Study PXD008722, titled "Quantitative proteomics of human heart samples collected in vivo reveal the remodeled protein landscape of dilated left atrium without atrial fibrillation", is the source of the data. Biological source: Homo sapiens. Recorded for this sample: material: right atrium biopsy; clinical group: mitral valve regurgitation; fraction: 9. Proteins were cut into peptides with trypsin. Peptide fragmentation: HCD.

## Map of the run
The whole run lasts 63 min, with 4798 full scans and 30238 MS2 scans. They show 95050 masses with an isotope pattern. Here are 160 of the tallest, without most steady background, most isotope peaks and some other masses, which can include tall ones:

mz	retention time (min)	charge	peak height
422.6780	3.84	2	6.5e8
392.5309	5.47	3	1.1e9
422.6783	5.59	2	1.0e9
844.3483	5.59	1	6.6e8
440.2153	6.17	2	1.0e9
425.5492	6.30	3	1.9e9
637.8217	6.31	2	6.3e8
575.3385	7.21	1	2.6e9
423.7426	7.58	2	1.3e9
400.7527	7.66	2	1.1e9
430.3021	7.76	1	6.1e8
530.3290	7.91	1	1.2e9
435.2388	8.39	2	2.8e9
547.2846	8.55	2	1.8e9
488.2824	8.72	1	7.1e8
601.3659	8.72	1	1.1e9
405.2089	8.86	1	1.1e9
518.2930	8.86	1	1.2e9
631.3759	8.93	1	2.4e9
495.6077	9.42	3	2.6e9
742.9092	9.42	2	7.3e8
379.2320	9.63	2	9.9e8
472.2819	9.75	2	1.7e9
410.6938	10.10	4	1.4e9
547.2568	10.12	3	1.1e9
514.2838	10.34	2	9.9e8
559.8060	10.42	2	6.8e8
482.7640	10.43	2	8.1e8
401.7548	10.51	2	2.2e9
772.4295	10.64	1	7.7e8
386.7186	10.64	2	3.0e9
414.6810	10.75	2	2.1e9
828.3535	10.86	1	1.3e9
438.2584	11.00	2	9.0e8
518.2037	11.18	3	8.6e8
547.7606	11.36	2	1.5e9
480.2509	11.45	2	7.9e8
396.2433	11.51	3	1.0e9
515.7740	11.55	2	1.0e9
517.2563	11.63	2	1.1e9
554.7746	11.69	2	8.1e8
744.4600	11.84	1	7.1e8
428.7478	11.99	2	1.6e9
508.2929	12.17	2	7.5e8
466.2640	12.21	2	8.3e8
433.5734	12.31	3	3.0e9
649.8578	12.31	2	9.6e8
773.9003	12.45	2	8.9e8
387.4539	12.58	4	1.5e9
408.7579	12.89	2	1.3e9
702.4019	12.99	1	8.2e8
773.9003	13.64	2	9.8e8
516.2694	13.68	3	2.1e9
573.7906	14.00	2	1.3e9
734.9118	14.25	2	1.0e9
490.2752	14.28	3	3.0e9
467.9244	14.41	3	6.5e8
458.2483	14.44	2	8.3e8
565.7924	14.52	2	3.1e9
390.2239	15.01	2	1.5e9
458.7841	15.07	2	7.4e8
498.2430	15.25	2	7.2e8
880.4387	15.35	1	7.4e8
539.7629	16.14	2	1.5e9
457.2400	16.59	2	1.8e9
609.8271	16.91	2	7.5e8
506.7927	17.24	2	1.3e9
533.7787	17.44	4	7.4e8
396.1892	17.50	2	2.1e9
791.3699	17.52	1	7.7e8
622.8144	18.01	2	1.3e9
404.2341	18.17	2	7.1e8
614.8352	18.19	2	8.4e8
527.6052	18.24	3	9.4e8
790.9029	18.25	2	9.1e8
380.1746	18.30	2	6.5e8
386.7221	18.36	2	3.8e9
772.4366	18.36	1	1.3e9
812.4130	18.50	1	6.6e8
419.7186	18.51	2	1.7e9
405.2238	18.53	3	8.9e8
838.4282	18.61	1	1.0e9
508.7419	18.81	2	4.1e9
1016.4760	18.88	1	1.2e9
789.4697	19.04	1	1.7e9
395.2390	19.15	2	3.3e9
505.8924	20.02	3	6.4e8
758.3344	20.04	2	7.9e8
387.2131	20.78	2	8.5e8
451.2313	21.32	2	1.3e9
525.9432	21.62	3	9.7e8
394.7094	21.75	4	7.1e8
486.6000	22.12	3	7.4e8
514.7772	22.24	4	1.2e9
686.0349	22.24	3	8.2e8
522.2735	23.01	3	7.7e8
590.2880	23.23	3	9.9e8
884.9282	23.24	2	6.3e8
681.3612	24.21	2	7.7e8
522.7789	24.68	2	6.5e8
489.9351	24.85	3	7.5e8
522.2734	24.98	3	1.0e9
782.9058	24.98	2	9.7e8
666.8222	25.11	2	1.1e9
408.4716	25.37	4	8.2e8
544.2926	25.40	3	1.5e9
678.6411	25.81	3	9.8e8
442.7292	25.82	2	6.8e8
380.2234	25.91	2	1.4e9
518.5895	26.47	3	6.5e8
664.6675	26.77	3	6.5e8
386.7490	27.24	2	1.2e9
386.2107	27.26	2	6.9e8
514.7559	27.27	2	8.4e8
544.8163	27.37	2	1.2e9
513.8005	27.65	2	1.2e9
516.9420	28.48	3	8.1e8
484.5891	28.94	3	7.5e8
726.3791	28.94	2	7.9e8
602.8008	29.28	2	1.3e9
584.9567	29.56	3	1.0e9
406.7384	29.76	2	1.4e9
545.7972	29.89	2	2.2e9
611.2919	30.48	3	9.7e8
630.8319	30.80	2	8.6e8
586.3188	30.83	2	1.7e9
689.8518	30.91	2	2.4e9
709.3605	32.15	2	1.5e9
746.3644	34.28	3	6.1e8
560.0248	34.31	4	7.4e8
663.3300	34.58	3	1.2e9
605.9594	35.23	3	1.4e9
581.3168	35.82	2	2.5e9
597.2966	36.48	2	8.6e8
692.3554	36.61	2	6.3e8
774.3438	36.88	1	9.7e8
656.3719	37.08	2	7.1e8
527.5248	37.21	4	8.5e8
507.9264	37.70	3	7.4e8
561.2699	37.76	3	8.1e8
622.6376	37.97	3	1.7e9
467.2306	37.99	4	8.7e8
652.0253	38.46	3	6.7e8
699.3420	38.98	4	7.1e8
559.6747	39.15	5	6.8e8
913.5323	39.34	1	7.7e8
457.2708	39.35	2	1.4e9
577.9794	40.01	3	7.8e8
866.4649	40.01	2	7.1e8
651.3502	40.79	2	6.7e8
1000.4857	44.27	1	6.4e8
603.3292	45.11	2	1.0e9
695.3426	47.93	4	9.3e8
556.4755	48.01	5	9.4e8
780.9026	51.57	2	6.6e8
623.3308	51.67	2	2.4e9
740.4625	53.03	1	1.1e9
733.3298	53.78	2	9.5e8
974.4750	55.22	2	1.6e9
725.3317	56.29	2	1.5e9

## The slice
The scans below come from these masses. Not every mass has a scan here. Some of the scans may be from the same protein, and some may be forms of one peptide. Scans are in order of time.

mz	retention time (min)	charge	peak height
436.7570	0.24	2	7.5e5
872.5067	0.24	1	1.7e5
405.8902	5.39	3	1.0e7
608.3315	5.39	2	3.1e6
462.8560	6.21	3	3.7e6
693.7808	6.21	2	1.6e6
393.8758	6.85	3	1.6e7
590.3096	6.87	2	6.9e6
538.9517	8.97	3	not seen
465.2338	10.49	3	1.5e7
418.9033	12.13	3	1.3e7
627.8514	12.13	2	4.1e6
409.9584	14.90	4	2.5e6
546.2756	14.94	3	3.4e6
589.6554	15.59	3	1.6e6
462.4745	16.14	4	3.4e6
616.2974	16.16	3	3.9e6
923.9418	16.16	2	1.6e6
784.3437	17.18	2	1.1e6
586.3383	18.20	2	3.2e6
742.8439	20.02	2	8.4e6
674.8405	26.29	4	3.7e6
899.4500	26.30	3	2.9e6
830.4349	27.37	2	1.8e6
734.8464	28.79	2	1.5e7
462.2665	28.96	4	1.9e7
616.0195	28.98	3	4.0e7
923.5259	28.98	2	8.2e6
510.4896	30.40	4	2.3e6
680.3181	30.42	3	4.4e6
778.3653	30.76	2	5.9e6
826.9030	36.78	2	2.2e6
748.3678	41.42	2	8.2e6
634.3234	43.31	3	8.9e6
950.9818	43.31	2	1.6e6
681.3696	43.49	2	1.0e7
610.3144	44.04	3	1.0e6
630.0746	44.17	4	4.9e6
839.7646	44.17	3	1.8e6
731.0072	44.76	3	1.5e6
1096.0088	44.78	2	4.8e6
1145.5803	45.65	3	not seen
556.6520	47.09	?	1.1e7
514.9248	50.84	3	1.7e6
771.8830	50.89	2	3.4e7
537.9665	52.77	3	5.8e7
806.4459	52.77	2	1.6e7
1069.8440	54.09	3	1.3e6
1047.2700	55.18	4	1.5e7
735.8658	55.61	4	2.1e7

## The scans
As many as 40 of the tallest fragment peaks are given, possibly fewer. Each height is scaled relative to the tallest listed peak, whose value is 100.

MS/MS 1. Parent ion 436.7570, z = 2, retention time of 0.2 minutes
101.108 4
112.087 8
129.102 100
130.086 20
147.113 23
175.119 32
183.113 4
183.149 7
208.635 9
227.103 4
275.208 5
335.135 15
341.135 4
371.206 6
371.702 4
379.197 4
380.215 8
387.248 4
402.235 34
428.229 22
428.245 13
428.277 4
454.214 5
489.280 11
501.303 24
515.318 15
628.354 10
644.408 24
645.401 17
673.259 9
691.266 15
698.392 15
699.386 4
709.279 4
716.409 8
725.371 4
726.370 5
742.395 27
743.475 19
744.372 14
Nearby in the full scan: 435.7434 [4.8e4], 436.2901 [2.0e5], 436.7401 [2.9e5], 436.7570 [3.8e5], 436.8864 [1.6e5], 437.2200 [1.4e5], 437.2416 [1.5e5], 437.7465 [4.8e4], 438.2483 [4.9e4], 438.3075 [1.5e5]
Proposed peptide: INRVTNR
Confidence: 0.85
Close rivals: -
From: 2-oxoglutarate dehydrogenase-like, mitochondrial (OGDHL, Q9ULD0)
Peak identities: 112.087 is imm. R-17, 175.119 is y1, 371.206 is y6-18^2+, 371.702 is y6-17^2+, 380.215 is y6^2+, 428.245 is p-17^2+, 489.280 is y4, 628.354 is y5-17, 698.392 is b6, 742.395 is y6-17

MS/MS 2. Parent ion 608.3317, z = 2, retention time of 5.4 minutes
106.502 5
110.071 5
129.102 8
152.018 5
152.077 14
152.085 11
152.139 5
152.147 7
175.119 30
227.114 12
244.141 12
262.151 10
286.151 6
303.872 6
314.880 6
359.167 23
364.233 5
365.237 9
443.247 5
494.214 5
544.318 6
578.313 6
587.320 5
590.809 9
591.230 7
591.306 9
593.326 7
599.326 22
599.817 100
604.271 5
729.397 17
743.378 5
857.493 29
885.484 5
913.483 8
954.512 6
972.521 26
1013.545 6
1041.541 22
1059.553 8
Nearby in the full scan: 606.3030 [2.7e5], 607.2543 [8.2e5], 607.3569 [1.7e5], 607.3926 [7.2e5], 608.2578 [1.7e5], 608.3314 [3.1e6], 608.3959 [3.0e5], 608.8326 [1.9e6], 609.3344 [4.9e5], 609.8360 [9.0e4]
Proposed peptide: SRDKGQAGLQR
Confidence: 0.99
Close rivals: -
From: Complement C4-A (C4A, P0C0L4) (or a close relative)
Peak identities: 175.119 is y1, 227.114 is b2-17, 244.141 is b2, 286.151 is y2-17, 359.167 is b3, 544.318 is y5, 599.326 is p-18^2+, 599.817 is p-17^2+, 729.397 is y7, 743.378 is b7, 857.493 is y8, 885.484 is a9, 913.483 is b9, 954.512 is y9-18, 972.521 is y9, 1013.545 is a10, 1041.541 is b10

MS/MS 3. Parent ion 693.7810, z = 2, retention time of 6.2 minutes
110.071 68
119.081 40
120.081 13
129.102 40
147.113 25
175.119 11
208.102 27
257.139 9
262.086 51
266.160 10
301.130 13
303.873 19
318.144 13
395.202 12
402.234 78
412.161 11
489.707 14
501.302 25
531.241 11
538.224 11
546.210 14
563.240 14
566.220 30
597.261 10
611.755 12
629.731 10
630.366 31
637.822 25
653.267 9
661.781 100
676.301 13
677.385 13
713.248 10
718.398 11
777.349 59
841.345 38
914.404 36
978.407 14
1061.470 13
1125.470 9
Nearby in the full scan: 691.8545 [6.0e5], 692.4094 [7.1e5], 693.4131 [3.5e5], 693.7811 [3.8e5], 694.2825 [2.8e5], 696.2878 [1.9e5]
Proposed peptide: TC(+57.02)FHC(+57.02)M(+15.99)AC(+57.02)RK
Confidence: 0.90
Close rivals: -
From: Cysteine and glycine-rich protein 3 (CSRP3, P50461)
Peak identities: 110.071 is imm. H, 120.081 is imm. F, 129.102 is y1-18, 147.113 is y1, 262.086 is b2, 489.707 is y7^2+, 531.241 is y8-64^2+, 546.210 is b4, 563.240 is y8^2+, 661.781 is p-64^2+, 777.349 is y6-64, 841.345 is y6, 914.404 is y7-64, 978.407 is y7, 1061.470 is y8-64, 1125.470 is y8

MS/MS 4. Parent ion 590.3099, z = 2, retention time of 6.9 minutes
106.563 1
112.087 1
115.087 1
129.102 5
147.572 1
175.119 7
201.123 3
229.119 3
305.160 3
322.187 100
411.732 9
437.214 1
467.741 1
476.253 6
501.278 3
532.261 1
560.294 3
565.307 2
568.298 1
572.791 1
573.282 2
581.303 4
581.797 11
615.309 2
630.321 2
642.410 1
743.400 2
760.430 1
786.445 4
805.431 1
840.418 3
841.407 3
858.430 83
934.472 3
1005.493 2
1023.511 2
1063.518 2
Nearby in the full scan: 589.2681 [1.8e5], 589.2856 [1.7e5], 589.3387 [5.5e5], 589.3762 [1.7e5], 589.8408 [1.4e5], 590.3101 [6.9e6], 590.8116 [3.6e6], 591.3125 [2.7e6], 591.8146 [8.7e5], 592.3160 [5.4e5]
Proposed peptide: VEETRKDFR
Confidence: 0.99
Close rivals: -
From: Titin (TTN, Q8WZ42)
Peak identities: 112.087 is imm. R-17, 175.119 is y1, 201.123 is a2, 229.119 is b2, 305.160 is y2-17, 322.187 is y2, 411.732 is y6^2+, 437.214 is y3, 467.741 is y7-17^2+, 476.253 is y7^2+, 501.278 is int. TRKD, 532.261 is y8-17^2+, 565.307 is y4, 581.303 is p-18^2+, 581.797 is p-17^2+, 615.309 is b5, 743.400 is b6, 805.431 is y6-17, 840.418 is b7-18, 841.407 is b7-17, 858.430 is b7, 934.472 is y7-17, 1005.493 is b8, 1063.518 is y8-17

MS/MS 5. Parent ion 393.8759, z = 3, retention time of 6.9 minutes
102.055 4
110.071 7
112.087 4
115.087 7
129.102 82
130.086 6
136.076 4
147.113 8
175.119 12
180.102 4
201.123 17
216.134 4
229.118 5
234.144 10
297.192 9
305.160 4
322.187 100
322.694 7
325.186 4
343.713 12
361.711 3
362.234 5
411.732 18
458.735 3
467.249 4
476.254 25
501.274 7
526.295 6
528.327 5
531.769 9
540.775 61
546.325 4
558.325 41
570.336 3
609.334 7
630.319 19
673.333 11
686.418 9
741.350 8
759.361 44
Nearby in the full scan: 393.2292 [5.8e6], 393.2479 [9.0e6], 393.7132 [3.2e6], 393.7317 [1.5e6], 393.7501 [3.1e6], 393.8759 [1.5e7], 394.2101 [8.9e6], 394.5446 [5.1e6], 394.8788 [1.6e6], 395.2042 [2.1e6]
Same neutral mass as scan 4, in a different charge state and at about the same time. Recurring here: that scan's b2, y1, y2, y6^2+ and y7^2+.
Proposed peptide: VEETRKDFR
Confidence: 0.99
Close rivals: -
From: Titin (TTN, Q8WZ42)
Peak identities: 102.055 is imm. E, 112.087 is imm. R-17, 175.119 is y1, 201.123 is a2, 229.118 is b2, 305.160 is y2-17, 322.187 is y2, 411.732 is y6^2+, 467.249 is y7-18^2+, 476.254 is y7^2+, 501.274 is int. TRKD, 531.769 is y8-18^2+, 540.775 is y8^2+

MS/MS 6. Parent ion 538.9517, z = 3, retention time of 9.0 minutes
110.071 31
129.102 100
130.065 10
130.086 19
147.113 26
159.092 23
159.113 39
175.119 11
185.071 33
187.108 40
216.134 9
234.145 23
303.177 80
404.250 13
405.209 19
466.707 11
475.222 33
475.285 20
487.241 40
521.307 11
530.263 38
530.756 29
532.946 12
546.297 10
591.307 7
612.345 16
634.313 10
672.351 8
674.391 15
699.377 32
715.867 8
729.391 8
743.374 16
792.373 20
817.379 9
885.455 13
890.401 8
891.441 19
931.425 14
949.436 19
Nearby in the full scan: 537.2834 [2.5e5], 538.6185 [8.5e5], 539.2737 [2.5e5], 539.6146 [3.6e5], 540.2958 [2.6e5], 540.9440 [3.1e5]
Proposed peptide: KGKGEQTWSHAGISK picked at isotope +1
Confidence: 0.99
Close rivals: -
From: Titin (TTN, Q8WZ42)
Peak identities: 110.071 is imm. H, 129.102 is y1-18, 130.086 is y1-17, 147.113 is y1, 159.092 is imm. W, 216.134 is y2-18, 234.145 is y2, 404.250 is y4, 475.285 is y5, 532.946 is p-17^3+, 612.345 is y6, 634.313 is b12^2+, 699.377 is y7, 729.391 is b7, 743.374 is y14^2+, 885.455 is y8

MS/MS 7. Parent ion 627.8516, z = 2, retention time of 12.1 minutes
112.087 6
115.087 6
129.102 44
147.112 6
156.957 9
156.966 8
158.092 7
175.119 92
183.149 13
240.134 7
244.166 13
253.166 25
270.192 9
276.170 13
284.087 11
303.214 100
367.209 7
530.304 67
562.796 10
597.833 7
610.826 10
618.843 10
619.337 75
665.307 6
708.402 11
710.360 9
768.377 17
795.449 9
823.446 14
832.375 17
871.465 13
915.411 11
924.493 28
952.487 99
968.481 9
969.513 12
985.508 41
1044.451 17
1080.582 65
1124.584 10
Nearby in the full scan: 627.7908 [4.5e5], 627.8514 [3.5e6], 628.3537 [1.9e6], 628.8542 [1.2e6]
Proposed peptide: IRNYYLEKR
Confidence: 0.99
Close rivals: -
From: Titin (TTN, Q8WZ42)
Peak identities: 112.087 is imm. R-17, 158.092 is y1-17, 175.119 is y1, 253.166 is b2-17, 270.192 is b2, 303.214 is y2, 367.209 is b3-17, 562.796 is y8-17^2+, 618.843 is p-18^2+, 619.337 is p-17^2+, 708.402 is y5, 710.360 is b5, 795.449 is a6, 823.446 is b6, 871.465 is y6, 924.493 is a7, 952.487 is b7, 968.481 is y7-17, 985.508 is y7, 1080.582 is b8, 1124.584 is y8-17

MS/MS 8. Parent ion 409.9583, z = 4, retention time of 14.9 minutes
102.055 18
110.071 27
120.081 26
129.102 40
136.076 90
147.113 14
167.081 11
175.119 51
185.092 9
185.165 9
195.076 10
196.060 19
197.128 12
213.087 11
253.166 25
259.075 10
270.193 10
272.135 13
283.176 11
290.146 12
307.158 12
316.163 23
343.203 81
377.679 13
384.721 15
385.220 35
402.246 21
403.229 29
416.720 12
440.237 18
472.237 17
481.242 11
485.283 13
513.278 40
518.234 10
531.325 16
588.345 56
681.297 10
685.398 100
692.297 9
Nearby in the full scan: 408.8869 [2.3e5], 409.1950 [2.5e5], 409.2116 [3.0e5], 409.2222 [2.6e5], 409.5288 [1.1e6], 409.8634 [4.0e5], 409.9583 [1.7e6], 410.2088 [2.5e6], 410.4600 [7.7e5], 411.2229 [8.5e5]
Proposed peptide: IRDQYEM(+15.99)PGKLDR
Confidence: 0.99
Close rivals: -
From: Titin (TTN, Q8WZ42)
Peak identities: 102.055 is imm. E, 136.076 is imm. Y, 175.119 is y1, 253.166 is b2-17, 270.193 is b2, 272.135 is y2-18, 283.176 is int. PGK, 290.146 is y2, 343.203 is y6^2+, 384.721 is y7-64^2+, 385.220 is b3, 403.229 is y3, 416.720 is y7^2+, 472.237 is y8-18^2+, 481.242 is y8^2+, 485.283 is a4, 513.278 is b4, 531.325 is y4, 588.345 is y5, 685.398 is y6

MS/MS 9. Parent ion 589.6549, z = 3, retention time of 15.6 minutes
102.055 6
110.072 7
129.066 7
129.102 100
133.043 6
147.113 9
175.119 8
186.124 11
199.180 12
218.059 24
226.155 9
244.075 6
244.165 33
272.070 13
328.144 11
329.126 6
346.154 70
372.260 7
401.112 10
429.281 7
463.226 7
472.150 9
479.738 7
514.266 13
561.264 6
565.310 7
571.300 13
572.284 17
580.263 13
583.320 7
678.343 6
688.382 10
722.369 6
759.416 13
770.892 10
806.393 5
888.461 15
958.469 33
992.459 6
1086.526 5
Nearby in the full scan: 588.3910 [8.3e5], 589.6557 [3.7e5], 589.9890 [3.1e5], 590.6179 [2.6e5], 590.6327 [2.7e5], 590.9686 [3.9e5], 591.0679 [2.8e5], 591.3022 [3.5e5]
Proposed peptide: LLPTQKQPGGGQVNSSR
Confidence: 0.90
Close rivals: -
From: mRNA decay activator protein ZFP36L1 (ZFP36L1, Q07352)
Peak identities: 175.119 is y1, 199.180 is a2, 463.226 is y4, 479.738 is y10^2+, 514.266 is y15^3+, 722.369 is y14^2+, 770.892 is y15^2+, 958.469 is y10, 1086.526 is y11

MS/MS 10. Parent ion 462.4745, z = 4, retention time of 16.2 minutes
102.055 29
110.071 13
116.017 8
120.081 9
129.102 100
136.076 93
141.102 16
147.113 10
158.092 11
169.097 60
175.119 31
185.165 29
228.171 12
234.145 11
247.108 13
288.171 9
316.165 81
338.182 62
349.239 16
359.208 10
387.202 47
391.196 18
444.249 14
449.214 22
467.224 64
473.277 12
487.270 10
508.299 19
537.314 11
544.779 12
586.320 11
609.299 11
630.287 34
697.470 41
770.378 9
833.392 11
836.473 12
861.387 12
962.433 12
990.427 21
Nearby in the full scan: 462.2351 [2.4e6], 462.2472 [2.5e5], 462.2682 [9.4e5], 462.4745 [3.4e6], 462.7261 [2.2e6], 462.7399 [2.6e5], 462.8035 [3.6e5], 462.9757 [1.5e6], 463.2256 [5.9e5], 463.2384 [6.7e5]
Proposed peptide: VKSTGLREGC(+57.02)EYEYR
Confidence: 0.99
Close rivals: -
From: Titin (TTN, Q8WZ42)
Peak identities: 102.055 is imm. E, 136.076 is imm. Y, 158.092 is y1-17, 175.119 is y1, 228.171 is b2, 338.182 is y2, 449.214 is y3-18, 467.224 is y3, 544.779 is b10^2+, 609.299 is b11^2+, 630.287 is y4

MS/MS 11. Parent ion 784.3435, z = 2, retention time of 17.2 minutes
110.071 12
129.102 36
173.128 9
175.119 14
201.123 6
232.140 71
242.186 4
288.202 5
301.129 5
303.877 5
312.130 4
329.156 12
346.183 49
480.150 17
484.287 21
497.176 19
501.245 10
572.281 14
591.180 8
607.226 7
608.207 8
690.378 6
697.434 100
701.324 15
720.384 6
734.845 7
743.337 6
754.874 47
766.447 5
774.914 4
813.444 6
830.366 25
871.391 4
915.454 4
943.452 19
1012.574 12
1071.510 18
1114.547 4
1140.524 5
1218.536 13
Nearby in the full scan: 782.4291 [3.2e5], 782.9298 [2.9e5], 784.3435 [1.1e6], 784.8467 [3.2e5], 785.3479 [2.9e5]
Proposed peptide: TVYHAEEIQC(+47.98)NGR
Confidence: 0.90
Close rivals: -
From: Cysteine and glycine-rich protein 3 (CSRP3, P50461)
Peak identities: 110.071 is imm. H, 173.128 is a2, 175.119 is y1, 201.123 is b2, 232.140 is y2, 301.129 is int. YH, 329.156 is y3-17, 346.183 is y3, 480.150 is y4-17, 497.176 is y4, 501.245 is b4, 572.281 is b5, 608.207 is y5-17, 701.324 is b6, 830.366 is b7, 915.454 is a8, 943.452 is b8, 1071.510 is b9

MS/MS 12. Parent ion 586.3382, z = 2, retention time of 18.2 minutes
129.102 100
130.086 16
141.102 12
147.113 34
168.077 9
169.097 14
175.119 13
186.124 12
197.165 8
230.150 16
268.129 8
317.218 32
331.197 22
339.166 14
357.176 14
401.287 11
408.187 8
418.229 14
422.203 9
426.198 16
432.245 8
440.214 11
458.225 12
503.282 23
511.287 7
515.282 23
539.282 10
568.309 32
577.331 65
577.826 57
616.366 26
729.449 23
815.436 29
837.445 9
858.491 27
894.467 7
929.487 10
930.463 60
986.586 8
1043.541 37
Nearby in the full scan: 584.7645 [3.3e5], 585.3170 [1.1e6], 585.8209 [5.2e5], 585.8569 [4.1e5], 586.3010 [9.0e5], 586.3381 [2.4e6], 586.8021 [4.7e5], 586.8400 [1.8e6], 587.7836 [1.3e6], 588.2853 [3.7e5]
Proposed peptide: QGKEIIADGLK
Confidence: 0.99
Close rivals: -
From: Titin (TTN, Q8WZ42)
Peak identities: 129.102 is y1-18, 130.086 is y1-17, 147.113 is y1, 168.077 is b2-18, 186.124 is int. GK, 317.218 is y3, 357.176 is int. IADG, 426.198 is b4-17, 432.245 is y4, 503.282 is y5, 539.282 is b5-17, 577.331 is p-18^2+, 577.826 is p-17^2+, 616.366 is y6, 729.449 is y7, 837.445 is b8-18, 858.491 is y8, 894.467 is b9-18, 986.586 is y9

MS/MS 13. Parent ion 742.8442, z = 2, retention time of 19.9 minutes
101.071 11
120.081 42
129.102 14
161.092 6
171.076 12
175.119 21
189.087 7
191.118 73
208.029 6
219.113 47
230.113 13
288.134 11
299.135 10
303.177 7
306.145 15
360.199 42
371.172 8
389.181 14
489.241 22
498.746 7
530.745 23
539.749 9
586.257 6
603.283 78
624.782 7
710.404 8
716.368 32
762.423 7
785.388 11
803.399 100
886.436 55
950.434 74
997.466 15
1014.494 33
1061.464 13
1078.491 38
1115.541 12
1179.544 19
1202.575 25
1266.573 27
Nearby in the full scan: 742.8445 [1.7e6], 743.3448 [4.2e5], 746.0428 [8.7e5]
Proposed peptide: AFSTQM(+15.99)SINEGQR
Confidence: 0.99
Close rivals: -
From: Titin (TTN, Q8WZ42)
Peak identities: 101.071 is imm. Q, 120.081 is imm. F, 161.092 is int. ST-28, 171.076 is int. ST-18, 175.119 is y1, 189.087 is int. ST, 191.118 is a2, 219.113 is b2, 230.113 is int. TQ, 288.134 is b3-18, 303.177 is y2, 306.145 is b3, 360.199 is y3, 389.181 is b4-18, 489.241 is y4, 530.745 is y9-18^2+, 539.749 is y9^2+, 586.257 is y5-17, 603.283 is y5, 624.782 is y11-18^2+, 716.368 is y6, 785.388 is y7-18, 803.399 is y7, 886.436 is y8-64, 950.434 is y8, 1014.494 is y9-64, 1061.464 is y9-17, 1078.491 is y9, 1115.541 is y10-64, 1179.544 is y10, 1202.575 is y11-64, 1266.573 is y11

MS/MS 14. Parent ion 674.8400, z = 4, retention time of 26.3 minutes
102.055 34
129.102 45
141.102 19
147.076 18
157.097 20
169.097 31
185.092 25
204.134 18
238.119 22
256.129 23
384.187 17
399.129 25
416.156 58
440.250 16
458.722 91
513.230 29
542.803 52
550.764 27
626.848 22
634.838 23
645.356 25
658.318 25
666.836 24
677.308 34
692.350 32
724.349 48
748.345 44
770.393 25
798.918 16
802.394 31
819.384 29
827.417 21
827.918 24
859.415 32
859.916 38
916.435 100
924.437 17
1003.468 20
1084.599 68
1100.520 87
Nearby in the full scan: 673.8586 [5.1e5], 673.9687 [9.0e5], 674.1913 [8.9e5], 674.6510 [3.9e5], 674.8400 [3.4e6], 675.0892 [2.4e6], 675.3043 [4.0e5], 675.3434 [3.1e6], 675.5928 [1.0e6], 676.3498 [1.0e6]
Proposed peptide: DKSSKVPSALAPASQEPSPAASAEADGK
Confidence: 0.90
Close rivals: -
From: Dynamin-1-like protein (DNM1L, O00429)
Peak identities: 102.055 is imm. E, 129.102 is y1-18, 141.102 is int. AP-28, 157.097 is int. PS-28, 169.097 is int. AP, 185.092 is int. PS, 204.134 is y2, 238.119 is int. PSA-18, 256.129 is int. PSA, 384.187 is int. PASQ, 440.250 is int. PSALA, 458.722 is y10^2+, 513.230 is int. PASQE, 542.803 is b11^2+, 550.764 is y12^2+, 626.848 is b13^2+, 645.356 is b6, 677.308 is y7, 748.345 is y8, 798.918 is b16^2+, 819.384 is y9, 916.435 is y10, 1003.468 is y11, 1084.599 is b11, 1100.520 is y12

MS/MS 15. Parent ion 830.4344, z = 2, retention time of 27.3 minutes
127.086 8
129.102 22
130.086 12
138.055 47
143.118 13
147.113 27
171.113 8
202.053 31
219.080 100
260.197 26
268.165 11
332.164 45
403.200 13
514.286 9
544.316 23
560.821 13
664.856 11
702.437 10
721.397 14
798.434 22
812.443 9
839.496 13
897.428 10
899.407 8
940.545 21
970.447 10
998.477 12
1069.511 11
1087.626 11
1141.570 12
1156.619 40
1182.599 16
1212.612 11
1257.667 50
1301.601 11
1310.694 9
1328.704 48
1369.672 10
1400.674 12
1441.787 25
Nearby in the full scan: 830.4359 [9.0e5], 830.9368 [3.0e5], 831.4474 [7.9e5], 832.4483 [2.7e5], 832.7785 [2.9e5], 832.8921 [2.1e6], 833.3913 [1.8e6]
Proposed peptide: AM(+15.99)IATSETHTELVIK
Confidence: 0.99
Close rivals: -
From: Titin (TTN, Q8WZ42)
Peak identities: 129.102 is y1-18, 130.086 is y1-17, 147.113 is y1, 219.080 is b2, 260.197 is y2, 268.165 is b3-64, 332.164 is b3, 403.200 is b4, 664.856 is y12^2+, 702.437 is y6, 721.397 is y13^2+, 798.434 is p-64^2+, 839.496 is y7, 940.545 is y8, 1156.619 is y10, 1257.667 is y11, 1301.601 is b12, 1310.694 is y12-18, 1328.704 is y12, 1400.674 is b13, 1441.787 is y13

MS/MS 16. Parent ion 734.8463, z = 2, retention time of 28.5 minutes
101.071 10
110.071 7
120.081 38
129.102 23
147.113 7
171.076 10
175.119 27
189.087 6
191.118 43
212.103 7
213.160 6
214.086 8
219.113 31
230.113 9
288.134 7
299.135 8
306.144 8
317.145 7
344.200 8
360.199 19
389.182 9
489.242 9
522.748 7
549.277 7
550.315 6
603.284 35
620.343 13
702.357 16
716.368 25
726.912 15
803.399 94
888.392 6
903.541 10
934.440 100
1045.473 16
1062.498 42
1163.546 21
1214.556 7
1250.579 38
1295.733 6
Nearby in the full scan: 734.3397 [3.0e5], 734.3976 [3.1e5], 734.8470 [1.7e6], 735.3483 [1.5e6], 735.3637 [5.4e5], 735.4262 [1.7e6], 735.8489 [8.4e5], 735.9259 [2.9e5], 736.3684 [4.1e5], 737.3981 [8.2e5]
Relative to scan 13, the neutral mass is about 16.00 Da lighter. Recurring here: that scan's b2, b3, y1, y3, y4, y5, y6 and y7. Moved by the same mass: that scan's y8 to 934.440, y9 to 1062.498, y10 to 1163.546, y11 to 1250.579.
Proposed peptide: AFSTQMSINEGQR
Confidence: 0.99
Close rivals: -
From: Titin (TTN, Q8WZ42)
Peak identities: 101.071 is imm. Q, 120.081 is imm. F, 171.076 is int. ST-18, 175.119 is y1, 189.087 is int. ST, 191.118 is a2, 212.103 is int. TQ-18, 219.113 is b2, 230.113 is int. TQ, 288.134 is b3-18, 299.135 is int. STQ-18, 306.144 is b3, 317.145 is int. STQ, 360.199 is y3, 389.182 is b4-18, 489.242 is y4, 522.748 is y9-18^2+, 603.284 is y5, 716.368 is y6, 803.399 is y7, 934.440 is y8, 1045.473 is y9-17, 1062.498 is y9, 1163.546 is y10, 1250.579 is y11

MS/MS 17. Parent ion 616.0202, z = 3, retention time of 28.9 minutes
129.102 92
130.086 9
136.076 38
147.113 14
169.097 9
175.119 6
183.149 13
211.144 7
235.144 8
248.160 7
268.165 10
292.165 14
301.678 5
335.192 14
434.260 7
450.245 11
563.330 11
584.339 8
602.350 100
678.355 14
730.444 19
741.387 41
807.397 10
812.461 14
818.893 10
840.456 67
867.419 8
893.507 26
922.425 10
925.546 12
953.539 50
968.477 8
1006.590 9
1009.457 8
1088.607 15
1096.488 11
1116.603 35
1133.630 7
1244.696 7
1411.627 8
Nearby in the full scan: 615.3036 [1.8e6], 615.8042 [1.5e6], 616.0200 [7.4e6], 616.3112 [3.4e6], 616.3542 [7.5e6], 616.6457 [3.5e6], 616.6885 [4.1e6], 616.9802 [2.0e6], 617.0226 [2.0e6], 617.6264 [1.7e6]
Proposed peptide: EALREAAVLYKPAVSTK
Confidence: 0.99
Close rivals: -
From: Titin (TTN, Q8WZ42)
Peak identities: 129.102 is y1-18, 130.086 is y1-17, 136.076 is imm. Y, 147.113 is y1, 169.097 is int. PA, 248.160 is y2, 268.165 is int. PAV, 292.165 is int. YK, 301.678 is y6^2+, 335.192 is y3, 434.260 is y4, 584.339 is y6-18, 602.350 is y6, 730.444 is y7, 741.387 is b7, 812.461 is a8, 840.456 is b8, 893.507 is y8, 925.546 is a9, 953.539 is b9, 1006.590 is y9, 1088.607 is a10, 1116.603 is b10, 1244.696 is b11

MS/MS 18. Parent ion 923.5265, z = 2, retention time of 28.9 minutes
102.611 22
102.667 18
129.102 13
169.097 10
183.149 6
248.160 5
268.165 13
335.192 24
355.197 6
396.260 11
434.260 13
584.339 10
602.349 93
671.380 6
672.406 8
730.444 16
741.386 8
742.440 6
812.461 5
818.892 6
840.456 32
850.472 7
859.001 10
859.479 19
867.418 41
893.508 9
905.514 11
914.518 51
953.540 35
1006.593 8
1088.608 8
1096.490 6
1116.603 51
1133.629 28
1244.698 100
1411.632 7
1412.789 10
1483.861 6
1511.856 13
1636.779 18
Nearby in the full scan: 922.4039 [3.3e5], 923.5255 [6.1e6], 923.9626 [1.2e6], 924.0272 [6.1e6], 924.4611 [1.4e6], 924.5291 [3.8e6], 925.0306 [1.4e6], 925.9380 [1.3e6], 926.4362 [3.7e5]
Same neutral mass as scan 17, at another charge and at about the same time. The peaks in common include scan 17's b11, y2, y3, y4, y6, y7, y8 and y9.
Proposed peptide: EALREAAVLYKPAVSTK
Confidence: 0.99
Close rivals: -
From: Titin (TTN, Q8WZ42)
Peak identities: 129.102 is y1-18, 169.097 is int. PA, 248.160 is y2, 268.165 is int. PAV, 335.192 is y3, 355.197 is int. PAVS, 396.260 is int. KPAV, 434.260 is y4, 584.339 is y6-18, 602.349 is y6, 671.380 is b12^2+, 730.444 is y7, 741.386 is b7, 812.461 is a8, 840.456 is b8, 850.472 is b16^2+, 859.001 is y16^2+, 893.508 is y8, 914.518 is p-18^2+, 953.540 is b9, 1006.593 is y9, 1088.608 is a10, 1116.603 is b10, 1244.698 is b11, 1412.789 is b13, 1483.861 is a14, 1511.856 is b14

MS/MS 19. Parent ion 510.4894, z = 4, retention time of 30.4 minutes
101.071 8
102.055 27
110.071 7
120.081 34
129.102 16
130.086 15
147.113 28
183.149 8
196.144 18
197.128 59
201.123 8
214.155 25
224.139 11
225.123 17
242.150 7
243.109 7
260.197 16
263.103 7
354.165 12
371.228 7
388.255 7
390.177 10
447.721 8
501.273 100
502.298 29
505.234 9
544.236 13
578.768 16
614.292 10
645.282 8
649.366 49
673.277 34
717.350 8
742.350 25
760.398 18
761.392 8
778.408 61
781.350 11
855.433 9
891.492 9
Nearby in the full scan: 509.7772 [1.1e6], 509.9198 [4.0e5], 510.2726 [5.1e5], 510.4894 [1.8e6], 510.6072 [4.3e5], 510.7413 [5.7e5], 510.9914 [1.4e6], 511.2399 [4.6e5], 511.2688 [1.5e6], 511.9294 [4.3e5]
Proposed peptide: EREEEPLFDIDSEM(+15.99)RK
Confidence: 0.90
Close rivals: -
From: Titin (TTN, Q8WZ42)
Peak identities: 102.055 is a1, 120.081 is imm. F, 129.102 is y1-18, 130.086 is y1-17, 147.113 is y1, 447.721 is y7^2+, 505.234 is y8^2+, 544.236 is b4, 578.768 is y9^2+, 645.282 is a5, 673.277 is b5, 717.350 is y6-64, 781.350 is y6

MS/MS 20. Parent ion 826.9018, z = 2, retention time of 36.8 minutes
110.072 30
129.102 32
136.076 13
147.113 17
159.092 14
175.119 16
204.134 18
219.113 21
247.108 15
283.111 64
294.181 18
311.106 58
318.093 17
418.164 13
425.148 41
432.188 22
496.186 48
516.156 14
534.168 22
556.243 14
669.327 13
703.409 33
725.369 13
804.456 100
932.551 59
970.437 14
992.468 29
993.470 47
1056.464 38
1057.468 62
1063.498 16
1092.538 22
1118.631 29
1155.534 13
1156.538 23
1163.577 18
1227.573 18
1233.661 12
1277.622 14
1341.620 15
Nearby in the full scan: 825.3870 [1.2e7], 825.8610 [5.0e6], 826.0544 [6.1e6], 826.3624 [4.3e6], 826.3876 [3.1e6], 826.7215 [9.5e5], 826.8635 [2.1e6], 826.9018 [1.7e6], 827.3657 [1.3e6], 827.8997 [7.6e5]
Proposed peptide: SDDTDWKTSIQSLR picked at isotope +1
Confidence: 0.99
Close rivals: -
From: Titin (TTN, Q8WZ42)
Peak identities: 159.092 is imm. W, 175.119 is y1, 318.093 is b3, 516.156 is b5-18, 534.168 is b5, 703.409 is y6, 725.369 is y12^2+, 804.456 is y7, 932.551 is y8, 1118.631 is y9, 1233.661 is y10

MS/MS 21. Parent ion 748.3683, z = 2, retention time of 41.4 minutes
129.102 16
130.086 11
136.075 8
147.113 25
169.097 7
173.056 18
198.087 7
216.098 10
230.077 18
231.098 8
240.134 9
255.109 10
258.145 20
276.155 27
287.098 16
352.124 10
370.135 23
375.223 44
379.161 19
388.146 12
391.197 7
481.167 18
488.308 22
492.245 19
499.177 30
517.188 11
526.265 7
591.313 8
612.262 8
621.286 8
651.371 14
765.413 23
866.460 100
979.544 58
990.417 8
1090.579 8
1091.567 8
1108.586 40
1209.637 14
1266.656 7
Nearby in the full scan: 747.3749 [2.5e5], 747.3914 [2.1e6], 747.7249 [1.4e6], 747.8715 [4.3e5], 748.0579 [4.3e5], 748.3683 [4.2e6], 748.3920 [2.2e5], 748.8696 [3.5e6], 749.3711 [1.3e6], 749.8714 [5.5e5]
Proposed peptide: DGGGTEITNYIVEK
Confidence: 0.99
Close rivals: -
From: Titin (TTN, Q8WZ42)
Peak identities: 129.102 is y1-18, 130.086 is y1-17, 136.075 is imm. Y, 147.113 is y1, 173.056 is b2, 198.087 is int. TN-18, 216.098 is int. TN, 230.077 is b3, 231.098 is int. TE, 258.145 is y2-18, 276.155 is y2, 287.098 is b4, 370.135 is b5-18, 375.223 is y3, 379.161 is int. TNY, 388.146 is b5, 391.197 is int. NYI, 488.308 is y4, 492.245 is int. ITNY, 499.177 is b6-18, 517.188 is b6, 612.262 is b7-18, 651.371 is y5, 765.413 is y6, 866.460 is y7, 979.544 is y8, 990.417 is b10-18, 1090.579 is y9-18, 1091.567 is y9-17, 1108.586 is y9, 1209.637 is y10, 1266.656 is y11

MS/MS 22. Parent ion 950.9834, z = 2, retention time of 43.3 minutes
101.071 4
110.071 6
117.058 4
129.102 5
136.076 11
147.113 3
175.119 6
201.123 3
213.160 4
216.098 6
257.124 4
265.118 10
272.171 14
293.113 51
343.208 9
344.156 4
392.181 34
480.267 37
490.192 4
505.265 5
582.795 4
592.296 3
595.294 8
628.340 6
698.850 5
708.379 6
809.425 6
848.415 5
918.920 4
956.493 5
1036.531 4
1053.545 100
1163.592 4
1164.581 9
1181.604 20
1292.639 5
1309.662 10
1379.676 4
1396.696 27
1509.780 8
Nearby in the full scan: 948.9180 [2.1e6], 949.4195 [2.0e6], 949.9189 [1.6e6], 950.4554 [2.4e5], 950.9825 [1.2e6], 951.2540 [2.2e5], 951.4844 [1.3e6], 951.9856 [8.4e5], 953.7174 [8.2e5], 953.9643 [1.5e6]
Proposed peptide: YEVLSQQPFTLDHAPR
Confidence: 0.99
Close rivals: -
From: Titin (TTN, Q8WZ42)
Peak identities: 101.071 is imm. Q, 110.071 is imm. H, 136.076 is imm. Y, 175.119 is y1, 201.123 is int. LS, 213.160 is int. VL, 216.098 is int. SQ, 257.124 is int. QQ, 265.118 is a2, 272.171 is y2, 293.113 is b2, 343.208 is y3, 344.156 is int. SQQ, 392.181 is b3, 480.267 is y4, 505.265 is b4, 582.795 is y10-17^2+, 592.296 is b5, 595.294 is y5, 698.850 is y12^2+, 708.379 is y6, 809.425 is y7, 848.415 is b7, 956.493 is y8, 1053.545 is y9, 1163.592 is y10-18, 1164.581 is y10-17, 1181.604 is y10, 1292.639 is y11-17, 1309.662 is y11, 1379.676 is y12-17, 1396.696 is y12, 1509.780 is y13

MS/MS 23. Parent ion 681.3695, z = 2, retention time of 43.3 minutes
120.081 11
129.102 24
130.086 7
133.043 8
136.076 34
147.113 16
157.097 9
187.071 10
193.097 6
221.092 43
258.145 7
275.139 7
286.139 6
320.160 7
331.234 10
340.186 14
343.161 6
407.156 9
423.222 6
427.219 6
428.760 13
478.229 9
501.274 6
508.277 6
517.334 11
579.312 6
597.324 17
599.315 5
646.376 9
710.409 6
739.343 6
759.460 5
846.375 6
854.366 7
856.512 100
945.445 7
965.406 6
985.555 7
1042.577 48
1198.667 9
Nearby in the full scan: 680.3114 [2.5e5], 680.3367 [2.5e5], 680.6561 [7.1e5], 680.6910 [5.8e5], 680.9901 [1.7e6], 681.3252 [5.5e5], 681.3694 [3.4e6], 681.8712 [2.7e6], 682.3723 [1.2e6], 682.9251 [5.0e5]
Proposed peptide: YGVGEPLESVAIK
Confidence: 0.99
Close rivals: -
From: Titin (TTN, Q8WZ42)
Peak identities: 129.102 is y1-18, 130.086 is y1-17, 136.076 is imm. Y, 147.113 is y1, 157.097 is int. GV, 187.071 is int. GE, 193.097 is a2, 221.092 is b2, 258.145 is int. SVA, 286.139 is int. VGE, 320.160 is b3, 331.234 is y3, 340.186 is int. EPL, 343.161 is int. GVGE, 427.219 is int. PLES, 428.760 is y8^2+, 517.334 is y5, 597.324 is int. PLESVA, 646.376 is y6, 759.460 is y7, 856.512 is y8, 985.555 is y9, 1042.577 is y10, 1198.667 is y12

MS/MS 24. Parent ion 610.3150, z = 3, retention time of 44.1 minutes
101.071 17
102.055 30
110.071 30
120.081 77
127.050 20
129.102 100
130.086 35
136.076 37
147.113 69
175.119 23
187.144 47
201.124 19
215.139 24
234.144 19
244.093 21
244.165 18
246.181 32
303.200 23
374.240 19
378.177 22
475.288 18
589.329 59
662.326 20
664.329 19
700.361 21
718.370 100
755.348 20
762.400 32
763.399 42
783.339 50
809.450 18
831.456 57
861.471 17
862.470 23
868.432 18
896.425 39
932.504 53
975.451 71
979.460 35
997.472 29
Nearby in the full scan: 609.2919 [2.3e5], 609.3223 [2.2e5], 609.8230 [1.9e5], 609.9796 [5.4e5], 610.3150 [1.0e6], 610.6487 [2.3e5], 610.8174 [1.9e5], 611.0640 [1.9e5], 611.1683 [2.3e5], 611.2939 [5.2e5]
Proposed peptide: GDSGRYFLTLENTAGVK picked at isotope +1
Confidence: 0.99
Close rivals: -
From: Titin (TTN, Q8WZ42)
Peak identities: 102.055 is imm. E, 120.081 is imm. F, 129.102 is y1-18, 130.086 is y1-17, 136.076 is imm. Y, 147.113 is y1, 187.144 is int. LT-28, 215.139 is int. LT, 244.093 is int. EN, 246.181 is y2, 303.200 is y3, 374.240 is y4, 475.288 is y5, 589.329 is y6, 700.361 is y7-18, 718.370 is y7, 755.348 is a7, 783.339 is b7, 831.456 is y8, 868.432 is a8, 896.425 is b8, 932.504 is y9, 979.460 is b9-18, 997.472 is b9

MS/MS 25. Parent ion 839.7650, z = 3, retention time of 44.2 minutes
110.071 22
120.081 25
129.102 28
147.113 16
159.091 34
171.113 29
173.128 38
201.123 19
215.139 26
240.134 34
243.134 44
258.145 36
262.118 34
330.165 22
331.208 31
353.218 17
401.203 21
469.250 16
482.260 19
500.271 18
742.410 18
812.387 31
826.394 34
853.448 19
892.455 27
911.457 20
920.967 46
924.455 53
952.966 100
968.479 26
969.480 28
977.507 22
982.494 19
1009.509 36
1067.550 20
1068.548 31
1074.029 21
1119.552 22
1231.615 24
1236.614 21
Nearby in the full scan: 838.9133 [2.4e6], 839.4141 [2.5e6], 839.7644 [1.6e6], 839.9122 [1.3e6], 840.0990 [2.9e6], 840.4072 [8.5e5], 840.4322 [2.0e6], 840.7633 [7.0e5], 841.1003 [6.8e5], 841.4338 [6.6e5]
Proposed peptide: VASIEIGPVSGQIM(+15.99)HAVGEEGGHVK
Confidence: 0.99
Close rivals: -
From: Titin (TTN, Q8WZ42)
Peak identities: 110.071 is imm. H, 129.102 is y1-18, 147.113 is y1, 171.113 is b2, 173.128 is int. SI-28, 201.123 is int. SI, 215.139 is int. IE-28, 240.134 is b3-18, 243.134 is int. IE, 258.145 is b3, 330.165 is int. SIE, 353.218 is b4-18, 401.203 is int. ASIE, 482.260 is b5-18, 500.271 is b5, 812.387 is y8, 826.394 is y16^2+, 853.448 is b17^2+, 892.455 is y18-64^2+, 911.457 is y9, 920.967 is y19-64^2+, 924.455 is y18^2+, 952.966 is y19^2+, 977.507 is y20-64^2+, 982.494 is y10, 1009.509 is y20^2+, 1074.029 is y21^2+, 1119.552 is y11

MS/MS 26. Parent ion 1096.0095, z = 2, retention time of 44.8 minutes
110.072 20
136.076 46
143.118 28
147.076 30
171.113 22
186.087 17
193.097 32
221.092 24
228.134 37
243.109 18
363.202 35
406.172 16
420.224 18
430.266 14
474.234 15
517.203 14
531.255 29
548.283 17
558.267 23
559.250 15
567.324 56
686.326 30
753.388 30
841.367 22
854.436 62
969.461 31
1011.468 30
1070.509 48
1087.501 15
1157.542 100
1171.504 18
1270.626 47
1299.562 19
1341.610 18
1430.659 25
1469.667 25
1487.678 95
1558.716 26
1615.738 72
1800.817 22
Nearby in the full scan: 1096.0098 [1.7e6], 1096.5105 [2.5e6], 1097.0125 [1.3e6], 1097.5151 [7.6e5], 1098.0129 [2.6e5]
Proposed peptide: GIGYGQGAGC(+57.02)LSTDTGEHLGLQ
Confidence: 0.99
Close rivals: -
From: Cysteine and glycine-rich protein 3 (CSRP3, P50461)
Peak identities: 110.072 is imm. H, 136.076 is imm. Y, 143.118 is a2, 147.076 is y1, 171.113 is b2, 186.087 is int. GQ, 193.097 is int. GY-28, 221.092 is int. GY, 228.134 is b3, 243.109 is int. GQG, 406.172 is int. GYGQ, 430.266 is y4, 558.267 is b6-18, 559.250 is b6-17, 567.324 is y5, 686.326 is b8-18, 753.388 is y7, 854.436 is y8, 969.461 is y9, 1070.509 is y10, 1087.501 is p-17^2+, 1157.542 is y11, 1270.626 is y12, 1430.659 is y13, 1469.667 is y14-18, 1487.678 is y14, 1558.716 is y15, 1615.738 is y16, 1800.817 is y18

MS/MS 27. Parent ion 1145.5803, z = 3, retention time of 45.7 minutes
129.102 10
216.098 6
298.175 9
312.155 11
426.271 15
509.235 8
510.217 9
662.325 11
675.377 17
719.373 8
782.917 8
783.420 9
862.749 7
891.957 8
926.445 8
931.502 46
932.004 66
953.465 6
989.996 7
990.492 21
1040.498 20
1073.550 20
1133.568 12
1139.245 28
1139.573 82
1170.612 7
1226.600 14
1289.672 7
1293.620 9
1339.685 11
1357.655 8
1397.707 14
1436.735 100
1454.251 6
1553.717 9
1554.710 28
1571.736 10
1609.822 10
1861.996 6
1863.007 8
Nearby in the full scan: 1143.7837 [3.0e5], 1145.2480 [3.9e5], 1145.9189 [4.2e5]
Proposed peptide: QSPVDIDTHTAKYDPSLKPLSVSYDQATSLR picked at isotope +2
Confidence: 0.90
Close rivals: -
From: Carbonic anhydrase 2 (CA2, P00918)
Peak identities: 216.098 is b2, 298.175 is int. PSL, 312.155 is int. PVD, 426.271 is int. PSLK, 509.235 is b5-18, 510.217 is b5-17, 675.377 is y6, 782.917 is y14^2+, 783.420 is y14^2+ 13C, 926.445 is b17-17^2+, 931.502 is y17^2+, 932.004 is y17^2+ 13C, 953.465 is y8, 989.996 is b18-18^2+, 990.492 is b18-17^2+, 1040.498 is y9, 1139.245 is p-17^3+, 1139.573 is y10, 1226.600 is y11, 1339.685 is y12, 1436.735 is y13, 1553.717 is b14-18, 1554.710 is b14-17, 1571.736 is b14, 1861.996 is y17, 1863.007 is y17 13C

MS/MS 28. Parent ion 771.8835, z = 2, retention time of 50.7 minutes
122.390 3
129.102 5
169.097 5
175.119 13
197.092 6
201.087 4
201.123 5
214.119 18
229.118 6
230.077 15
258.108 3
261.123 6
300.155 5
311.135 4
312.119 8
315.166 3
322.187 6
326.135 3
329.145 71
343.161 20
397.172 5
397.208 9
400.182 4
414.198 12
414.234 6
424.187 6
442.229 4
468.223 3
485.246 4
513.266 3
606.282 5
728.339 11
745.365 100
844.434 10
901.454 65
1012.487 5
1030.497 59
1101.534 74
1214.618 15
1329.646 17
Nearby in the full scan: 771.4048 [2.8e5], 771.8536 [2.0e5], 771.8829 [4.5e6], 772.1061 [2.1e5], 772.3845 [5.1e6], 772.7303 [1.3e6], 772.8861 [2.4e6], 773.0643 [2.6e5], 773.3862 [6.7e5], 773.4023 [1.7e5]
Proposed peptide: VNDLAEGVPYYFR
Confidence: 0.99
Close rivals: -
From: Titin (TTN, Q8WZ42)
Peak identities: 175.119 is y1, 197.092 is b2-17, 201.087 is int. AE, 201.123 is int. DL-28, 214.119 is b2, 229.118 is int. DL, 230.077 is int. ND, 258.108 is int. AEG, 261.123 is int. PY, 300.155 is int. DLA, 311.135 is b3-18, 312.119 is b3-17, 322.187 is y2, 329.145 is b3, 343.161 is int. NDL, 414.198 is int. NDLA, 414.234 is a4, 424.187 is int. PYY, 442.229 is b4, 468.223 is y3-17, 485.246 is y3, 513.266 is b5, 728.339 is y5-17, 745.365 is y5, 844.434 is y6, 901.454 is y7, 1012.487 is y8-18, 1030.497 is y8, 1101.534 is y9, 1214.618 is y10, 1329.646 is y11

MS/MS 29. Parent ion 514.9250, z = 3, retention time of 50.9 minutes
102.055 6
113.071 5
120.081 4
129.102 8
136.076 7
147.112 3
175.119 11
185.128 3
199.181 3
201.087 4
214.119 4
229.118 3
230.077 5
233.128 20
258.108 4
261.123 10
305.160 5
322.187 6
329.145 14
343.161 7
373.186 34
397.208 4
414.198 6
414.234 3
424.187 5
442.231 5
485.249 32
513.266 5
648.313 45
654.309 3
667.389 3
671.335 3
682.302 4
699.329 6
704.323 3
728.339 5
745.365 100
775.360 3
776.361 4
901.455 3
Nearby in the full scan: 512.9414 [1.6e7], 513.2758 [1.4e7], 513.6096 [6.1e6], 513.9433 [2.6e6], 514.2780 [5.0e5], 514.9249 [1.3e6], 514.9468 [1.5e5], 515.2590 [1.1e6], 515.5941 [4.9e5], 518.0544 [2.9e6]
Same neutral mass as scan 28, in a different charge state and at about the same time. Shared peaks include scan 28's b3, b4, b5, y1, y2, y3, y5 and y7.
Proposed peptide: VNDLAEGVPYYFR
Confidence: 0.99
Close rivals: -
From: Titin (TTN, Q8WZ42)
Peak identities: 102.055 is imm. E, 120.081 is imm. F, 136.076 is imm. Y, 175.119 is y1, 185.128 is int. LA, 201.087 is int. AE, 214.119 is b2, 229.118 is int. DL, 230.077 is int. ND, 233.128 is int. PY-28, 258.108 is int. AEG, 261.123 is int. PY, 305.160 is y2-17, 322.187 is y2, 329.145 is b3, 343.161 is int. NDL, 373.186 is y5^2+, 414.198 is int. NDLA, 414.234 is a4, 424.187 is int. PYY, 442.231 is b4, 485.249 is y3, 513.266 is b5, 648.313 is y4, 671.335 is a7, 682.302 is b7-17, 699.329 is b7, 728.339 is y5-17, 745.365 is y5, 901.455 is y7

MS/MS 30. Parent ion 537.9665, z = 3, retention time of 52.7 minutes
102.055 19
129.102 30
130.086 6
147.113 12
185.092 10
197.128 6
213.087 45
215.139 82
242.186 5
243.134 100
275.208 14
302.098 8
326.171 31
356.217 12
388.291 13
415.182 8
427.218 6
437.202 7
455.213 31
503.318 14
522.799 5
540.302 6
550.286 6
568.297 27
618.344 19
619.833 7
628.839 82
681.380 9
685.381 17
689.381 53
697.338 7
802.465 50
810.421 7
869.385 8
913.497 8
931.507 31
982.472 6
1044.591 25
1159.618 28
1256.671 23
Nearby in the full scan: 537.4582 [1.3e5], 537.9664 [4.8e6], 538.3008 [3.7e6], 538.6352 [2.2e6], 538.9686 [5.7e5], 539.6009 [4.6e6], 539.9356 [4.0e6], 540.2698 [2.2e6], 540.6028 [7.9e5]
Proposed peptide: IEIPDLELADDLKK
Confidence: 0.99
Close rivals: -
From: Titin (TTN, Q8WZ42)
Peak identities: 102.055 is imm. E, 129.102 is y1-18, 130.086 is y1-17, 147.113 is y1, 185.092 is int. PD-28, 213.087 is int. PD, 215.139 is a2, 242.186 is int. LK, 243.134 is b2, 275.208 is y2, 302.098 is int. ADD, 326.171 is int. IPD, 356.217 is b3, 388.291 is y3, 415.182 is int. LADD, 455.213 is int. EIPD, 503.318 is y4, 522.799 is y9^2+, 540.302 is a5, 550.286 is b5-18, 568.297 is b5, 618.344 is y5, 619.833 is y11-18^2+, 628.839 is y11^2+, 681.380 is b6, 685.381 is y12^2+, 689.381 is y6, 802.465 is y7, 810.421 is b7, 913.497 is y8-18, 931.507 is y8, 1044.591 is y9, 1159.618 is y10, 1256.671 is y11

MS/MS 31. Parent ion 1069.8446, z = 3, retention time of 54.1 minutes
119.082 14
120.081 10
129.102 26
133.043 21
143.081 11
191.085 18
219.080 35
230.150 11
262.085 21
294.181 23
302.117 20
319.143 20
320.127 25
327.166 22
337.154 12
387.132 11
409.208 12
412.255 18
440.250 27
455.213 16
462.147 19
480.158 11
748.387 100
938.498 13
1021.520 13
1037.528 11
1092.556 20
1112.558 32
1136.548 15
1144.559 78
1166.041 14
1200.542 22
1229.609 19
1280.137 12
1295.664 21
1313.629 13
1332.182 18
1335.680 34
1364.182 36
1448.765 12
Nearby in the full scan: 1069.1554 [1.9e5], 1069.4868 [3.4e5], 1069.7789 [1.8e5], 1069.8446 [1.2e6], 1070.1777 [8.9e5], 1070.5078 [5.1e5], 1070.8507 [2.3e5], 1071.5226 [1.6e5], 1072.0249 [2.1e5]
Proposed peptide: SMTC(+57.02)PATGIPEDM(+15.99)LTHIGSVASSVPLEDFK picked at isotope +1
Confidence: 0.80
Close rivals: SMTC(+57.02)PATGIP(+15.99)EDMLTHIGSVASSVPLEDFK picked at isotope +1, probability 0.05
From: 2-oxoglutarate dehydrogenase-like, mitochondrial (OGDHL, Q9ULD0)
Peak identities (best match): 120.081 is imm. F, 129.102 is y1-18, 133.043 is imm. C(cam), 191.085 is a2, 219.080 is b2, 262.085 is int. TC(+57.02), 294.181 is y2, 302.117 is b3-18, 320.127 is b3, 327.166 is int. PATG, 409.208 is y3, 440.250 is int. PATGI, 455.213 is int. IPED, 462.147 is b4-18, 480.158 is b4, 748.387 is y6, 1021.520 is y9, 1092.556 is y10, 1112.558 is y21-64^2+, 1144.559 is y21^2+, 1229.609 is y23^2+, 1280.137 is y24^2+, 1332.182 is y26-64^2+, 1335.680 is y13, 1364.182 is y26^2+, 1448.765 is y14

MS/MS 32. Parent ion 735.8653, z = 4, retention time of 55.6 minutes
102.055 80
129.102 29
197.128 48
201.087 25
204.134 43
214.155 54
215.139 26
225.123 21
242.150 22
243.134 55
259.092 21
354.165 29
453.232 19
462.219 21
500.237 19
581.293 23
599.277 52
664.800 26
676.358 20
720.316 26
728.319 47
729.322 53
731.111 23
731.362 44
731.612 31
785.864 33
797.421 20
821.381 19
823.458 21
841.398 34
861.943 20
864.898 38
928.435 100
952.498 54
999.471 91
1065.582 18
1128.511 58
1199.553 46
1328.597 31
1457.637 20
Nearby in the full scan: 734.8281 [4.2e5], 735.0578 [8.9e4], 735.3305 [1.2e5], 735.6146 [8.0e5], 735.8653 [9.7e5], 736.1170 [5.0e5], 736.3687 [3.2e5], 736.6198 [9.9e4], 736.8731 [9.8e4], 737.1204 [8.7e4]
Proposed peptide: no confident match

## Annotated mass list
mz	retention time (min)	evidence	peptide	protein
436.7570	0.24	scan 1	INRVTNR	OGDHL
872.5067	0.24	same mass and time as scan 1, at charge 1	INRVTNR	OGDHL
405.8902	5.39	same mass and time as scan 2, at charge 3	SRDKGQAGLQR	C4A (or a close relative)
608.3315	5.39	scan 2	SRDKGQAGLQR	C4A (or a close relative)
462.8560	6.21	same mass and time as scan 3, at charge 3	TC(+57.02)FHC(+57.02)M(+15.99)AC(+57.02)RK	CSRP3
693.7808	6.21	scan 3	TC(+57.02)FHC(+57.02)M(+15.99)AC(+57.02)RK	CSRP3
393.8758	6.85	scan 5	VEETRKDFR	TTN
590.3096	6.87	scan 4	VEETRKDFR	TTN
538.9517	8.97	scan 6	KGKGEQTWSHAGISK picked at isotope +1	TTN
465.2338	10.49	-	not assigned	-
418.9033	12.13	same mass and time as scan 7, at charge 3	IRNYYLEKR	TTN
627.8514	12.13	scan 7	IRNYYLEKR	TTN
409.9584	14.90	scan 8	IRDQYEM(+15.99)PGKLDR	TTN
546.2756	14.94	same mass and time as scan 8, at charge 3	IRDQYEM(+15.99)PGKLDR	TTN
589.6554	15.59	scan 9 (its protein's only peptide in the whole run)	LLPTQKQPGGGQVNSSR	ZFP36L1 (rests on one peptide)
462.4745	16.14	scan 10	VKSTGLREGC(+57.02)EYEYR	TTN
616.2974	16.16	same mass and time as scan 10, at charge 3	VKSTGLREGC(+57.02)EYEYR	TTN
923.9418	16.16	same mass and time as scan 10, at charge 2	VKSTGLREGC(+57.02)EYEYR	TTN
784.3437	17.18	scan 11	TVYHAEEIQC(+47.98)NGR	CSRP3
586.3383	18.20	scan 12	QGKEIIADGLK	TTN
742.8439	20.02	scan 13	AFSTQM(+15.99)SINEGQR	TTN
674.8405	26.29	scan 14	DKSSKVPSALAPASQEPSPAASAEADGK	DNM1L
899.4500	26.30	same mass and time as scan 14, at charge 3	DKSSKVPSALAPASQEPSPAASAEADGK	DNM1L
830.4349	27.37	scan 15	AM(+15.99)IATSETHTELVIK	TTN
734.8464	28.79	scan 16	AFSTQMSINEGQR	TTN
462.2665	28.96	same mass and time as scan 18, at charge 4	EALREAAVLYKPAVSTK	TTN
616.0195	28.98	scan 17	EALREAAVLYKPAVSTK	TTN
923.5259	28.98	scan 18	EALREAAVLYKPAVSTK	TTN
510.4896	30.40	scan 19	EREEEPLFDIDSEM(+15.99)RK	TTN
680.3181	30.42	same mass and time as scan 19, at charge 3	EREEEPLFDIDSEM(+15.99)RK	TTN
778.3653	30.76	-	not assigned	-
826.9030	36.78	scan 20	SDDTDWKTSIQSLR picked at isotope +1	TTN
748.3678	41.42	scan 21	DGGGTEITNYIVEK	TTN
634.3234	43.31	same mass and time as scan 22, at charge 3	YEVLSQQPFTLDHAPR	TTN
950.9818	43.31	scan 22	YEVLSQQPFTLDHAPR	TTN
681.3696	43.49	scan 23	YGVGEPLESVAIK	TTN
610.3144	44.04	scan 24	GDSGRYFLTLENTAGVK picked at isotope +1	TTN
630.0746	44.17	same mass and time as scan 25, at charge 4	VASIEIGPVSGQIM(+15.99)HAVGEEGGHVK	TTN
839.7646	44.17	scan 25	VASIEIGPVSGQIM(+15.99)HAVGEEGGHVK	TTN
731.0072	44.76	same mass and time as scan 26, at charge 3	GIGYGQGAGC(+57.02)LSTDTGEHLGLQ	CSRP3
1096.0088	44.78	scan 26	GIGYGQGAGC(+57.02)LSTDTGEHLGLQ	CSRP3
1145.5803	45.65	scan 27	QSPVDIDTHTAKYDPSLKPLSVSYDQATSLR picked at isotope +2	CA2
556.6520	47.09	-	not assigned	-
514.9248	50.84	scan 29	VNDLAEGVPYYFR	TTN
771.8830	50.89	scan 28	VNDLAEGVPYYFR	TTN
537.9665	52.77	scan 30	IEIPDLELADDLKK	TTN
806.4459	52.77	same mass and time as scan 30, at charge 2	IEIPDLELADDLKK	TTN
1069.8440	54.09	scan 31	SMTC(+57.02)PATGIPEDM(+15.99)LTHIGSVASSVPLEDFK picked at isotope +1 (site uncertain)	OGDHL
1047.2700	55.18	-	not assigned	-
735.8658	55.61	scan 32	not assigned	-

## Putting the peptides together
- Scans 1 and 31: 2 peptides of 2-oxoglutarate dehydrogenase-like, mitochondrial (OGDHL, Q9ULD0). These scans cover residues 345-351 and 588-617 of its 1010 residues.
- Scans 3, 11 and 26: 3 peptides of Cysteine and glycine-rich protein 3 (CSRP3, P50461). These scans cover residues 16-28, 33-42 and 70-91 of its 194 residues.
- Scans 4, 5, 6, 7, 8, 10, 12, 13, 15, 16, 17, 18, 19, 20, 21, 22, 23, 24, 25, 28, 29 and 30: 18 peptides of Titin (TTN, Q8WZ42). These scans cover residues 26890-26902, 26969-26983, 27052-27065, 27106-27121, 28429-28443, 29436-29448, 29640-29656, 29694-29707, 30368-30381, 31108-31122, 31783-31791, 31891-31901, 32489-32513, 32860-32876, 32933-32945, 33078-33086, 33287-33302 and 33970-33982 of its 34350 residues.